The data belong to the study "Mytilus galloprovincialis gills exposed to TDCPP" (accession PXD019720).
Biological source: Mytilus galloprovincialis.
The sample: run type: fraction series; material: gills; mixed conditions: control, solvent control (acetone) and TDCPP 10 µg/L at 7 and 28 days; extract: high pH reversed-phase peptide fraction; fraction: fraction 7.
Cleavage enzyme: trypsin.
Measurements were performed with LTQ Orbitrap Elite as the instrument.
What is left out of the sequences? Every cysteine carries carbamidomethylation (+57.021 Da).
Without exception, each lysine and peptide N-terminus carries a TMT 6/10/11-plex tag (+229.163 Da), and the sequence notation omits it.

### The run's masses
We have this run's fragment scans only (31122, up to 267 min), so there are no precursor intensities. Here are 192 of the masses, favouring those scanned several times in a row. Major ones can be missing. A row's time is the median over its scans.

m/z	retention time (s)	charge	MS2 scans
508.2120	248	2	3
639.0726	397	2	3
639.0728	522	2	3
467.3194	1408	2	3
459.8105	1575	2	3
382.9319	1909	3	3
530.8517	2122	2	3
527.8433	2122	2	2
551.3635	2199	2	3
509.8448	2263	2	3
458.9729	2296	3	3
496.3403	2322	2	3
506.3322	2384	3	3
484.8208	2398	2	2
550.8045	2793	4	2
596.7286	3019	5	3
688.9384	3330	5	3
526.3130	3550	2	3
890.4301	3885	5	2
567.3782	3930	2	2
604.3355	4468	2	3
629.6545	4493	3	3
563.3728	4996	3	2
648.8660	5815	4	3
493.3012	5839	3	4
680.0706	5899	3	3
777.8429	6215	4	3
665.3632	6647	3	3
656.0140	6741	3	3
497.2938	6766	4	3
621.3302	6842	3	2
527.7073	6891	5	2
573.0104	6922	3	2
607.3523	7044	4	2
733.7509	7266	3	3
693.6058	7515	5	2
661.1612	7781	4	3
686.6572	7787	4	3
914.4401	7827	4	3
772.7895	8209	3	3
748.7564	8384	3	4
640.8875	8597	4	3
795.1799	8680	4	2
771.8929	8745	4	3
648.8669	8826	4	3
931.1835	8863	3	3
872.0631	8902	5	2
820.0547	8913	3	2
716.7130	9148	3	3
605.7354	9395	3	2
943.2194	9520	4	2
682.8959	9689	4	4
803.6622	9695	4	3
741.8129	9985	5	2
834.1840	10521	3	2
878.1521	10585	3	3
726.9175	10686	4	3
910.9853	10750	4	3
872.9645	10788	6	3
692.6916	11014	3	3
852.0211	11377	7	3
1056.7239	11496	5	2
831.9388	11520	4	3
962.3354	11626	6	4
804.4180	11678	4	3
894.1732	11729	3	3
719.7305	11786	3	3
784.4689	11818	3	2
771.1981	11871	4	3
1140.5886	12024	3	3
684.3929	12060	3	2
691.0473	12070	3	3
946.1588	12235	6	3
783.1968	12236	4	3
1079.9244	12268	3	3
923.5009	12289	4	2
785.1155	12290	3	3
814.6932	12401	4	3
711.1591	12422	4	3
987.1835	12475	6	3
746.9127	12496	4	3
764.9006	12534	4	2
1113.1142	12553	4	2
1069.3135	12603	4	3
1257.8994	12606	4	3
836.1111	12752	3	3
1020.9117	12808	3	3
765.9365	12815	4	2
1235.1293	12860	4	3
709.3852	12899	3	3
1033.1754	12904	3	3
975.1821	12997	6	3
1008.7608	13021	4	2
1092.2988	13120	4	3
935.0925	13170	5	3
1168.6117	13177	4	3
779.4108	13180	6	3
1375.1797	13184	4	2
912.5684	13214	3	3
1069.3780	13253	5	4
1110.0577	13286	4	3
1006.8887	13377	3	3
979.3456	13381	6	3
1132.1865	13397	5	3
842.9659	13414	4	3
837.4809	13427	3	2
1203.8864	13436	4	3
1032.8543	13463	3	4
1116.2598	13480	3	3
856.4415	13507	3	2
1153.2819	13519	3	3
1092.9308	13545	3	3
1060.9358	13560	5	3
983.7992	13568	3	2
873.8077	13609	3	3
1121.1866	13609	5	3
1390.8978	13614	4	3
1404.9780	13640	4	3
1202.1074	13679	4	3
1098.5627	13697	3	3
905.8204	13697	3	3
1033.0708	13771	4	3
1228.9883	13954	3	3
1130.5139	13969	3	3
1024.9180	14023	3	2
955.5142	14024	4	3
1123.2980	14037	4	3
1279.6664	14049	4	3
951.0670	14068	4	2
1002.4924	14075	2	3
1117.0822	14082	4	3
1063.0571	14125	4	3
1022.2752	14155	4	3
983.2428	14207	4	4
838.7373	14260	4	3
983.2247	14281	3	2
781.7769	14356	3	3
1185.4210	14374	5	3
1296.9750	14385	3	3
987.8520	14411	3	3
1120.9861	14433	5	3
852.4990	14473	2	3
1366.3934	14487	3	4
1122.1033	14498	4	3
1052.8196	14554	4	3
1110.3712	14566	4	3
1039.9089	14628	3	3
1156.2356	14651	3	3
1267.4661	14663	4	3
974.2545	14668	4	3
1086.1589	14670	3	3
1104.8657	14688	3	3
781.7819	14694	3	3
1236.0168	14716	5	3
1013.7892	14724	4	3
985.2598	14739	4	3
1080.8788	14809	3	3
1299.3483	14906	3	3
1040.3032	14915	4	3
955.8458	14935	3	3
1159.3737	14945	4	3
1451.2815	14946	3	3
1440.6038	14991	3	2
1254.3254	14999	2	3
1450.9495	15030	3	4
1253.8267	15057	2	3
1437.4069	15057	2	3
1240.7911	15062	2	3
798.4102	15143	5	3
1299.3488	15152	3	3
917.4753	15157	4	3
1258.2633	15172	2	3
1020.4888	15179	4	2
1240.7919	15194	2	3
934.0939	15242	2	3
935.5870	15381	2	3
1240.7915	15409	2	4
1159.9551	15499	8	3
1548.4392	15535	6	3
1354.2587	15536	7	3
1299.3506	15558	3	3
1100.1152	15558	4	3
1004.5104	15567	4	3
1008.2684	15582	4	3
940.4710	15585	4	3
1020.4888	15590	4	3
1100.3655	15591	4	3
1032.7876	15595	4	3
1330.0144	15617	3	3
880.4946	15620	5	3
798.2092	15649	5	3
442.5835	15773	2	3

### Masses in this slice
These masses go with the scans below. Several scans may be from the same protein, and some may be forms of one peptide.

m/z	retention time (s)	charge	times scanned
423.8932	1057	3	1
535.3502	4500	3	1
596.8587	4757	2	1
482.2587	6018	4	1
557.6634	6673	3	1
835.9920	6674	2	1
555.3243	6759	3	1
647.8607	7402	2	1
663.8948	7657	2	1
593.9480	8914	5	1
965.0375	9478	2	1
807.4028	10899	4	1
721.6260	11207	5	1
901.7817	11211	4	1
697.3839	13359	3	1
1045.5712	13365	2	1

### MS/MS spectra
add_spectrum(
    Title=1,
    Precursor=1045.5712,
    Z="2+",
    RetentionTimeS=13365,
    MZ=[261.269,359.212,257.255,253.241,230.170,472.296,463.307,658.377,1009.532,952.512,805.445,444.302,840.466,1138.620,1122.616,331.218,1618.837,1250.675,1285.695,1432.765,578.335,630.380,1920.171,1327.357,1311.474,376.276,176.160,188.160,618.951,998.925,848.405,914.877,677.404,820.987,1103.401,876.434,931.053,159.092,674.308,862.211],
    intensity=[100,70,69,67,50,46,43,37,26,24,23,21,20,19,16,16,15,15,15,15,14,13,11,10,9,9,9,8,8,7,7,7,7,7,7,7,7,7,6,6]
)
First choice: EIWFFGLQYVDSK, 99%
Explained peaks:
| m/z | ion |
|---|---|
| 159.092 | imm(W) |
| 230.170 | cleaved tag |
| 331.218 | a(1)+ |
| 359.212 | b(1)+ |
| 376.276 | y(1)+ |
| 444.302 | a(2)+ |
| 463.307 | y(2)+ |
| 472.296 | b(2)+ |
| 578.335 | y(3)+ |
| 630.380 | a(3)+ |
| 658.377 | b(3)+ |
| 677.404 | y(4)+ |
| 805.445 | b(4)+ |
| 840.466 | y(5)+ |
| 952.512 | b(5)+ |
| 1009.532 | b(6)+ |
| 1122.616 | b(7)+ |
| 1138.620 | y(8)+ |
| 1250.675 | b(8)+ |
| 1285.695 | y(9)+ |
| 1432.765 | y(10)+ |
| 1618.837 | y(11)+ |

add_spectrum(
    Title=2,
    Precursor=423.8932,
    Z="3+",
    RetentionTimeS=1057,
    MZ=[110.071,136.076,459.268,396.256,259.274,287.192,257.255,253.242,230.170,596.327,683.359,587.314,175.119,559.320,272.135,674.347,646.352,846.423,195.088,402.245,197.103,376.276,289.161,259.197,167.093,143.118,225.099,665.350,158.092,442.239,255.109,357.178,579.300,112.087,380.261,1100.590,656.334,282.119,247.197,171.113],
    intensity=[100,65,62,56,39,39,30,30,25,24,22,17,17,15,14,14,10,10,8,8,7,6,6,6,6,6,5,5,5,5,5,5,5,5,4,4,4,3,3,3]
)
First choice: GHYSHGLNR, 99%
Explained peaks:
| m/z | ion |
|---|---|
| 110.071 | imm(H) |
| 112.087 | imm(R-NH3) |
| 136.076 | imm(Y) |
| 143.118 | int. GL-CO |
| 158.092 | y(1)-NH3+ |
| 167.093 | int. HG-CO |
| 171.113 | int. GL |
| 175.119 | y(1)+ |
| 195.088 | int. HG |
| 197.103 | int. SH-CO |
| 225.099 | int. SH |
| 230.170 | cleaved tag |
| 259.197 | a(1)+ |
| 272.135 | y(2)-NH3+ |
| 282.119 | int. SHG |
| 287.192 | b(1)+ |
| 289.161 | y(2)+ |
| 396.256 | a(2)+ |
| 402.245 | y(3)+ |
| 442.239 | y(4)-NH3+ |
| 459.268 | y(4)+ |
| 559.320 | a(3)+ |
| 579.300 | y(5)-NH3+ |
| 587.314 | b(3)+ |
| 596.327 | y(5)+ |
| 646.352 | a(4)+ |
| 656.334 | b(4)-H2O+ |
| 665.350 | y(6)-H2O+ |
| 674.347 | b(4)+ |
| 683.359 | y(6)+ |
| 846.423 | y(7)+ |

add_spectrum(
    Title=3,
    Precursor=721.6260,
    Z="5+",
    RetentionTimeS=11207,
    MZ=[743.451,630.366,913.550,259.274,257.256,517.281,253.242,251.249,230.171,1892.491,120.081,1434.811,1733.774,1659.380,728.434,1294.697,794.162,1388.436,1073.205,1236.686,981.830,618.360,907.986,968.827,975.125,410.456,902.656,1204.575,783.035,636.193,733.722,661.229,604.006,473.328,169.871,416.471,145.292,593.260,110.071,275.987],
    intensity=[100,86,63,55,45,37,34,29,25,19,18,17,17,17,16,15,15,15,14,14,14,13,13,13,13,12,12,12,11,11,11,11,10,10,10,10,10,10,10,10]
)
First choice: GTELLLGVDALGLNVYEKDDKLSPK, 60%
Explained peaks:
| m/z | ion |
|---|---|
| 230.171 | cleaved tag |
| 473.328 | y(2)+ |
| 517.281 | b(3)+ |
| 630.366 | b(4)+ |
| 743.451 | b(5)+ |
| 913.550 | b(7)+ |

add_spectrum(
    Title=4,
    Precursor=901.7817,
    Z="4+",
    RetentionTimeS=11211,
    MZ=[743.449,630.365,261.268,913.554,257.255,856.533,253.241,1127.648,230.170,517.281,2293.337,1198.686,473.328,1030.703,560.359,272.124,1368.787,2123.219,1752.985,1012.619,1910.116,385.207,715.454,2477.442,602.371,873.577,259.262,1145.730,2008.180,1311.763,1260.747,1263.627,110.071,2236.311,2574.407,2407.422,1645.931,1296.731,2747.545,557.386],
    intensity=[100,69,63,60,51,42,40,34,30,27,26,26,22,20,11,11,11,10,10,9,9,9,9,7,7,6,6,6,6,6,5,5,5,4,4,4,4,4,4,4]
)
First choice: GTELLLGVDALGLNVYEKDDKLSPK, 99%
Explained peaks:
| m/z | ion |
|---|---|
| 230.170 | cleaved tag |
| 272.124 | int. GVD |
| 385.207 | int. LGVD |
| 473.328 | y(2)+ |
| 517.281 | b(3)+ |
| 560.359 | y(3)+ |
| 602.371 | a(4)+ |
| 630.365 | b(4)+ |
| 715.454 | a(5)+ |
| 743.449 | b(5)+ |
| 856.533 | b(6)+ |
| 913.554 | b(7)+ |
| 1012.619 | b(8)+ |
| 1030.703 | y(5)+ |
| 1127.648 | b(9)+ |
| 1145.730 | y(6)+ |
| 1198.686 | b(10)+ |
| 1260.747 | y(7)+ |
| 1311.763 | b(11)+ |
| 1368.787 | b(12)+ |
| 1910.116 | y(10)+ |
| 2123.219 | y(12)+ |
| 2236.311 | y(13)+ |
| 2293.337 | y(14)+ |
| 2477.442 | y(16)+ |
| 2574.407 | b(20)+ |

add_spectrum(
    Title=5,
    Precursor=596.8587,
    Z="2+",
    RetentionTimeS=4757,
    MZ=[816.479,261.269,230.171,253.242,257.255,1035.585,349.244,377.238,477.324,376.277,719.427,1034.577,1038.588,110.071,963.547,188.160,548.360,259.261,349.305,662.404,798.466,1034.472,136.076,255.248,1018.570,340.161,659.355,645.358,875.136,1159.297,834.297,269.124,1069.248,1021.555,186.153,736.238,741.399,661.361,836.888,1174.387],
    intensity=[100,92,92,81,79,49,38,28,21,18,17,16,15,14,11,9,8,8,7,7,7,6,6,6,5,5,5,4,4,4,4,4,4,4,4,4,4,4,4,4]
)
First choice: FPGNATK, 99%
Explained peaks:
| m/z | ion |
|---|---|
| 230.171 | cleaved tag |
| 269.124 | int. PGN |
| 340.161 | int. PGNA |
| 349.244 | a(1)+ |
| 376.277 | y(1)+ |
| 377.238 | b(1)+ |
| 477.324 | y(2)+ |
| 548.360 | y(3)+ |
| 645.358 | b(4)+ |
| 662.404 | y(4)+ |
| 719.427 | y(5)+ |
| 798.466 | y(6)-H2O+ |
| 816.479 | y(6)+ |

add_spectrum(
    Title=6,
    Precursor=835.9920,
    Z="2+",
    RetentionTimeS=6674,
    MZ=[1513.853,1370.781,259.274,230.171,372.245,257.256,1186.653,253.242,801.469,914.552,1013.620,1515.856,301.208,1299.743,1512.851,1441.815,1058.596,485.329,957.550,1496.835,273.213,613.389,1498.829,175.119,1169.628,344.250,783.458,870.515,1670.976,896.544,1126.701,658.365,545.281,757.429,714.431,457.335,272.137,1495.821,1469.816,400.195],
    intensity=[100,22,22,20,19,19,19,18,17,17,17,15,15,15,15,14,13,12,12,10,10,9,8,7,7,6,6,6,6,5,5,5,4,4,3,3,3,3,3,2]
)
First choice: AALQTSLVIQQNR, 99%
Explained peaks:
| m/z | ion |
|---|---|
| 175.119 | y(1)+ |
| 230.171 | cleaved tag |
| 272.137 | y(2)-NH3+ |
| 273.213 | a(1)+ |
| 301.208 | b(1)+ |
| 344.250 | a(2)+ |
| 372.245 | b(2)+ |
| 400.195 | y(3)-NH3+ |
| 457.335 | a(3)+ |
| 485.329 | b(3)+ |
| 545.281 | y(4)+ |
| 613.389 | b(4)+ |
| 658.365 | y(5)+ |
| 714.431 | b(5)+ |
| 757.429 | y(6)+ |
| 783.458 | b(6)-H2O+ |
| 801.469 | b(6)+ |
| 870.515 | y(7)+ |
| 896.544 | b(7)-H2O+ |
| 914.552 | b(7)+ |
| 957.550 | y(8)+ |
| 1013.620 | b(8)+ |
| 1058.596 | y(9)+ |
| 1126.701 | b(9)+ |
| 1169.628 | y(10)-NH3+ |
| 1186.653 | y(10)+ |
| 1299.743 | y(11)+ |
| 1370.781 | y(12)+ |
| 1670.976 | parent+ |

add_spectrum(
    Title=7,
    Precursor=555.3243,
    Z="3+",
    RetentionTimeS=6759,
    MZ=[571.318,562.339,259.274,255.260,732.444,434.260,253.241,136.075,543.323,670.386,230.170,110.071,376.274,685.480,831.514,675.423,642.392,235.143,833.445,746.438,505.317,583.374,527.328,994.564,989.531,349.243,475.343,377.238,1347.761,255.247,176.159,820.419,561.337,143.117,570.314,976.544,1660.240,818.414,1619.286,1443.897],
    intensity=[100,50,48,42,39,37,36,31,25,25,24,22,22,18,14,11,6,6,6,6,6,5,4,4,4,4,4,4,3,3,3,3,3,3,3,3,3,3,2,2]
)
First choice: FGHVYVGIGEK, 99%
Explained peaks:
| m/z | ion |
|---|---|
| 110.071 | imm(H) |
| 136.075 | imm(Y) |
| 230.170 | cleaved tag |
| 349.243 | a(1)+ |
| 376.274 | y(1)+ |
| 377.238 | b(1)+ |
| 434.260 | b(2)+ |
| 505.317 | y(2)+ |
| 543.323 | a(3)+ |
| 562.339 | y(3)+ |
| 571.318 | b(3)+ |
| 642.392 | a(4)+ |
| 670.386 | b(4)+ |
| 675.423 | y(4)+ |
| 732.444 | y(5)+ |
| 831.514 | y(6)+ |
| 833.445 | b(5)+ |
| 989.531 | b(7)+ |

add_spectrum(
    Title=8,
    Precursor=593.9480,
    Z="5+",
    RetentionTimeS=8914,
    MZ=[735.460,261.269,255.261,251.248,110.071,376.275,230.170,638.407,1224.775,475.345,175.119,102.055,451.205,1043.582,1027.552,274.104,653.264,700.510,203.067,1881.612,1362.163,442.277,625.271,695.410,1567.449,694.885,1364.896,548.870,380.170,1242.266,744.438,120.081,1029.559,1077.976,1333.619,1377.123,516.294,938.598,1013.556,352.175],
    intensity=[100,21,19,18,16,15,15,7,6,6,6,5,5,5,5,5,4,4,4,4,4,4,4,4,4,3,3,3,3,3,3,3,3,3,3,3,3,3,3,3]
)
First choice: IKPLANEIAAVSDAAGNHPYVK, 90%
Explained peaks:
| m/z | ion |
|---|---|
| 102.055 | imm(E) |
| 110.071 | imm(H) |
| 203.067 | int. SD |
| 230.170 | cleaved tag |
| 274.104 | int. SDA |
| 376.275 | y(1)+ |
| 380.170 | int. AGNH |
| 475.345 | y(2)+ |
| 638.407 | y(3)+ |
| 700.510 | b(2)+ |
| 735.460 | y(4)+ |
| 1043.582 | y(7)+ |
| 1224.775 | b(7)+ |

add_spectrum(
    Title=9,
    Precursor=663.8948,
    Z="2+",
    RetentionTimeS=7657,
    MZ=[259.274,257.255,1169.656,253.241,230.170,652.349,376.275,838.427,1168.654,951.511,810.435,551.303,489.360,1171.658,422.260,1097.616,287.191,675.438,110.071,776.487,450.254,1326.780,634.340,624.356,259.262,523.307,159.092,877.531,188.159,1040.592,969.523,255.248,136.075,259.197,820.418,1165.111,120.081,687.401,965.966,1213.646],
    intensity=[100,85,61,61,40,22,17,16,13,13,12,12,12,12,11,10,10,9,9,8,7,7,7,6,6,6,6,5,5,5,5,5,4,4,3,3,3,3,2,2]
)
First choice: GYTTWLK, 99%
Explained peaks:
| m/z | ion |
|---|---|
| 136.075 | imm(Y) |
| 159.092 | imm(W) |
| 230.170 | cleaved tag |
| 259.197 | a(1)+ |
| 287.191 | b(1)+ |
| 376.275 | y(1)+ |
| 422.260 | a(2)+ |
| 450.254 | b(2)+ |
| 489.360 | y(2)+ |
| 523.307 | a(3)+ |
| 551.303 | b(3)+ |
| 624.356 | a(4)+ |
| 634.340 | b(4)-H2O+ |
| 652.349 | b(4)+ |
| 675.438 | y(3)+ |
| 776.487 | y(4)+ |
| 810.435 | a(5)+ |
| 820.418 | b(5)-H2O+ |
| 838.427 | b(5)+ |
| 877.531 | y(5)+ |
| 951.511 | b(6)+ |
| 1040.592 | y(6)+ |
| 1326.780 | parent+ |

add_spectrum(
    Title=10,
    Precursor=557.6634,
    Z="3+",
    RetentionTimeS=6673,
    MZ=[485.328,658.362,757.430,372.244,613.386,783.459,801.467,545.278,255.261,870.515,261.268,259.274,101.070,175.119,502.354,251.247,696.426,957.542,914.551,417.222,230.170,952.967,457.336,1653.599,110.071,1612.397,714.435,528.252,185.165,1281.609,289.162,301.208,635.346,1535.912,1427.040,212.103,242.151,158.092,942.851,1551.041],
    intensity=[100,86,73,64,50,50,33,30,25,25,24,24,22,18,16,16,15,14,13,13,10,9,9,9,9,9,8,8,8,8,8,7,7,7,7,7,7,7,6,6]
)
The same neutral mass as scan 6, at another charge and at about the same time. The peaks in common include that scan's b(6)+, b(7)+, y(1)+, y(4)+, y(5)+, y(6)+, y(7)+ and y(8)+.
First choice: AALQTSLVIQQNR, 99%
Explained peaks:
| m/z | ion |
|---|---|
| 101.070 | imm(Q) |
| 158.092 | y(1)-NH3+ |
| 175.119 | y(1)+ |
| 230.170 | cleaved tag |
| 242.151 | int. LQ |
| 289.162 | y(2)+ |
| 301.208 | b(1)+ |
| 372.244 | b(2)+ |
| 417.222 | y(3)+ |
| 457.336 | a(3)+ |
| 485.328 | b(3)+ |
| 528.252 | y(4)-NH3+ |
| 545.278 | y(4)+ |
| 613.386 | b(4)+ |
| 658.362 | y(5)+ |
| 696.426 | b(5)-H2O+ |
| 714.435 | b(5)+ |
| 757.430 | y(6)+ |
| 783.459 | b(6)-H2O+ |
| 801.467 | b(6)+ |
| 870.515 | y(7)+ |
| 914.551 | b(7)+ |
| 957.542 | y(8)+ |

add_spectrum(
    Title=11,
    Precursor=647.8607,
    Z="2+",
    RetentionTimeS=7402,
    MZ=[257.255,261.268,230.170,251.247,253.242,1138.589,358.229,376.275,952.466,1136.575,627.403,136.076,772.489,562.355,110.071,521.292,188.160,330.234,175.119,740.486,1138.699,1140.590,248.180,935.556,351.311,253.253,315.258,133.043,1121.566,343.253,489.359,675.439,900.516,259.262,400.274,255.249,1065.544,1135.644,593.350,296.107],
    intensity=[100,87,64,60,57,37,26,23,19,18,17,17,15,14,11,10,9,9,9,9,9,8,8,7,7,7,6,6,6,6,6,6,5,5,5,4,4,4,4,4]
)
First choice: IGINICYGR, 90%
Explained peaks:
| m/z | ion |
|---|---|
| 133.043 | imm(C(cam)) |
| 136.076 | imm(Y) |
| 175.119 | y(1)+ |
| 230.170 | cleaved tag |
| 315.258 | a(1)+ |
| 343.253 | b(1)+ |
| 400.274 | b(2)+ |
| 627.403 | b(4)+ |
| 740.486 | b(5)+ |
| 900.516 | b(6)+ |
| 952.466 | y(8)+ |

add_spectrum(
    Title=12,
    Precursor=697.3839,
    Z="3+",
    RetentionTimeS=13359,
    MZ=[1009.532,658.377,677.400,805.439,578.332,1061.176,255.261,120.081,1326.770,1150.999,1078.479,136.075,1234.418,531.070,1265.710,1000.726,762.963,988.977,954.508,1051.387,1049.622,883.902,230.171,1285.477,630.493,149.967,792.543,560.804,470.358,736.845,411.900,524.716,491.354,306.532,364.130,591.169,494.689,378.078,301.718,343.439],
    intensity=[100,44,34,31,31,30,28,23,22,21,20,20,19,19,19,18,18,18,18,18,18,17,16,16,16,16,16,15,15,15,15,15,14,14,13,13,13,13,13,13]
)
Same neutral mass as scan 1, in a different charge state and at about the same time. Recurring here: that scan's b(3)+, b(4)+, b(6)+, y(3)+ and y(4)+.
First choice: EIWFFGLQYVDSK, 90%
Explained peaks:
| m/z | ion |
|---|---|
| 120.081 | imm(F) |
| 136.075 | imm(Y) |
| 230.171 | cleaved tag |
| 578.332 | y(3)+ |
| 658.377 | b(3)+ |
| 677.400 | y(4)+ |
| 805.439 | b(4)+ |
| 1009.532 | b(6)+ |

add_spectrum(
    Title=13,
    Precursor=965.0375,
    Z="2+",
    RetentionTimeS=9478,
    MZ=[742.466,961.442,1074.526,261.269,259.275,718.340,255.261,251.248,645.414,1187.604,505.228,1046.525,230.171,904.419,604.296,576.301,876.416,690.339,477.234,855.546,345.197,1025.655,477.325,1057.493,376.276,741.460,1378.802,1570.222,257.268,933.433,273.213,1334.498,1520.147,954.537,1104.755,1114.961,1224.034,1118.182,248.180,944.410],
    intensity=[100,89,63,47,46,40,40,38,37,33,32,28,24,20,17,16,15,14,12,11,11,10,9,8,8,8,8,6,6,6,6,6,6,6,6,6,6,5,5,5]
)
First choice: DCVNWGLLPPATK, 99%
Explained peaks:
| m/z | ion |
|---|---|
| 230.171 | cleaved tag |
| 345.197 | b(1)+ |
| 376.276 | y(1)+ |
| 477.234 | a(2)+ |
| 477.325 | y(2)+ |
| 505.228 | b(2)+ |
| 576.301 | a(3)+ |
| 604.296 | b(3)+ |
| 645.414 | y(4)+ |
| 718.340 | b(4)+ |
| 742.466 | y(5)+ |
| 855.546 | y(6)+ |
| 904.419 | b(5)+ |
| 944.410 | b(6)-NH3+ |
| 961.442 | b(6)+ |
| 1025.655 | y(8)+ |
| 1046.525 | a(7)+ |
| 1057.493 | b(7)-NH3+ |
| 1074.526 | b(7)+ |
| 1187.604 | b(8)+ |

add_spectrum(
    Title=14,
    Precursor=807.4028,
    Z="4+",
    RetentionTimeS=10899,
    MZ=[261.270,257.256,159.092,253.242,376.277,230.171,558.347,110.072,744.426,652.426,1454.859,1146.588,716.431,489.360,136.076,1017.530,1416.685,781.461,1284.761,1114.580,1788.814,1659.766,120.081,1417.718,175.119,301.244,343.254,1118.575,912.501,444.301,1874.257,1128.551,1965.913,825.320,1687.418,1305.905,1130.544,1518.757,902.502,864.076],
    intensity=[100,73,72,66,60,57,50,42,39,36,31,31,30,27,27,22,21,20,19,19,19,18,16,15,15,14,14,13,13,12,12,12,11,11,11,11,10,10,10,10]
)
First choice: ITNWWSEHQGMLREDAMMEYLK, 99%
Explained peaks:
| m/z | ion |
|---|---|
| 110.072 | imm(H) |
| 136.076 | imm(Y) |
| 159.092 | imm(W) |
| 230.171 | cleaved tag |
| 343.254 | b(1)+ |
| 376.277 | y(1)+ |
| 444.301 | b(2)+ |
| 489.360 | y(2)+ |
| 558.347 | b(3)+ |
| 652.426 | y(3)+ |
| 716.431 | a(4)+ |
| 744.426 | b(4)+ |
| 781.461 | y(4)+ |
| 912.501 | y(5)+ |
| 1017.530 | b(6)+ |
| 1114.580 | y(7)+ |
| 1128.551 | b(7)-H2O+ |
| 1146.588 | b(7)+ |

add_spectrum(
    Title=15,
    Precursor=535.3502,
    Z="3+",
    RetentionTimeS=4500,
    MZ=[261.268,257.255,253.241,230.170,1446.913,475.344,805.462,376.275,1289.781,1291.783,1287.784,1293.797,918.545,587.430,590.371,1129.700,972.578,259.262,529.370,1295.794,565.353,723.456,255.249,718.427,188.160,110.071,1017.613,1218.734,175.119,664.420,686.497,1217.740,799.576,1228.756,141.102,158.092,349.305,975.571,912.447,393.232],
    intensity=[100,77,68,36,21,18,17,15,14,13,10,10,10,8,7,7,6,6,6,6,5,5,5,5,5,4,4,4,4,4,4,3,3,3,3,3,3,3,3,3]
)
First choice: KVLSQDVK, 99%
Explained peaks:
| m/z | ion |
|---|---|
| 230.170 | cleaved tag |
| 376.275 | y(1)+ |
| 475.344 | y(2)+ |
| 565.353 | b(6)++ |
| 587.430 | b(1)+ |
| 590.371 | y(3)+ |
| 686.497 | b(2)+ |
| 718.427 | y(4)+ |
| 799.576 | b(3)+ |
| 805.462 | y(5)+ |
| 918.545 | y(6)+ |
| 1017.613 | y(7)+ |
| 1129.700 | b(6)+ |
| 1228.756 | b(7)+ |

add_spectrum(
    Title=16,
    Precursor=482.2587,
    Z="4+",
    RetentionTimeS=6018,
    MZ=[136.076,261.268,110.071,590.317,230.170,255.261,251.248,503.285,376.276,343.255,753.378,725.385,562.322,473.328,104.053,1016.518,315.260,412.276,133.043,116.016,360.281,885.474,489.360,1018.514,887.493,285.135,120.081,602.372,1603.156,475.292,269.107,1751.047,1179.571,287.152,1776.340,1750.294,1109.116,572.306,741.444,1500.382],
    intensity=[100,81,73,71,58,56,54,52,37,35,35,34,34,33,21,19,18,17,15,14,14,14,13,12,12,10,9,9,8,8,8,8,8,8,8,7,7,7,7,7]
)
First choice: LCSYMHFREPK, 99%
Explained peaks:
| m/z | ion |
|---|---|
| 104.053 | imm(M) |
| 110.071 | imm(H) |
| 120.081 | imm(F) |
| 133.043 | imm(C(cam)) |
| 136.076 | imm(Y) |
| 230.170 | cleaved tag |
| 269.107 | int. MH |
| 285.135 | int. HF |
| 315.260 | a(1)+ |
| 343.255 | b(1)+ |
| 376.276 | y(1)+ |
| 473.328 | y(2)+ |
| 475.292 | a(2)+ |
| 503.285 | b(2)+ |
| 562.322 | a(3)+ |
| 572.306 | b(3)-H2O+ |
| 590.317 | b(3)+ |
| 602.372 | y(3)+ |
| 725.385 | a(4)+ |
| 741.444 | y(4)-NH3+ |
| 753.378 | b(4)+ |

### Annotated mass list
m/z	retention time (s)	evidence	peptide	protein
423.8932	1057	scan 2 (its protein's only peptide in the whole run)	GHYSHGLNR	Malate dehydrogenase (A0A8B6F809) (rests on one peptide)
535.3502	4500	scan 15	KVLSQDVK	Radixin (A0A8B6D723)
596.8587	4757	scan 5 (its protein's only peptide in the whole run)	FPGNATK	Neuronal calcium sensor 1 (A0A8B6H2I3) (rests on one peptide)
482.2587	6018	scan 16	LCSYMHFREPK	Radial spoke head protein 9 homolog (A0A8B6GLW0)
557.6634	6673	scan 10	AALQTSLVIQQNR	Radial spoke head protein 9 homolog (A0A8B6GLW0)
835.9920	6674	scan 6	AALQTSLVIQQNR	Radial spoke head protein 9 homolog (A0A8B6GLW0)
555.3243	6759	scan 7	FGHVYVGIGEK	Radial spoke head protein 9 homolog (A0A8B6GLW0)
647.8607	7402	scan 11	IGINICYGR	Beta-ureidopropionase (A0A8B6BRQ2)
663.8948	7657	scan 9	GYTTWLK	Radixin (A0A8B6D723)
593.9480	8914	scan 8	IKPLANEIAAVSDAAGNHPYVK	MICOS complex subunit MIC60 (A0A8B6F587)
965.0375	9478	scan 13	DCVNWGLLPPATK	Radial spoke head protein 9 homolog (A0A8B6GLW0)
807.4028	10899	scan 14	ITNWWSEHQGMLREDAMMEYLK	Radixin (A0A8B6D723)
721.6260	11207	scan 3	GTELLLGVDALGLNVYEKDDKLSPK (uncertain)	Radixin (A0A8B6D723), if the peptide is right
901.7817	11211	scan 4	GTELLLGVDALGLNVYEKDDKLSPK	Radixin (A0A8B6D723)
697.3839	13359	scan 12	EIWFFGLQYVDSK	Radixin (A0A8B6D723)
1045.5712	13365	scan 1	EIWFFGLQYVDSK	Radixin (A0A8B6D723)

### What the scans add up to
- Scans 1, 4, 9, 12, 14 and 15: 5 peptides of Radixin (MGAL_10B004859, A0A8B6D723). These scans cover residues 54-73, 77-84, 185-206 and 226-250 of its 618 residues. Scan 3 may belong here too.
- Scans 6, 7, 10, 13 and 16: 4 peptides of Radial spoke head protein 9 homolog (MGAL_10B012726, A0A8B6GLW0). These scans cover residues 68-80, 120-132, 226-236 and 300-310 of its 318 residues.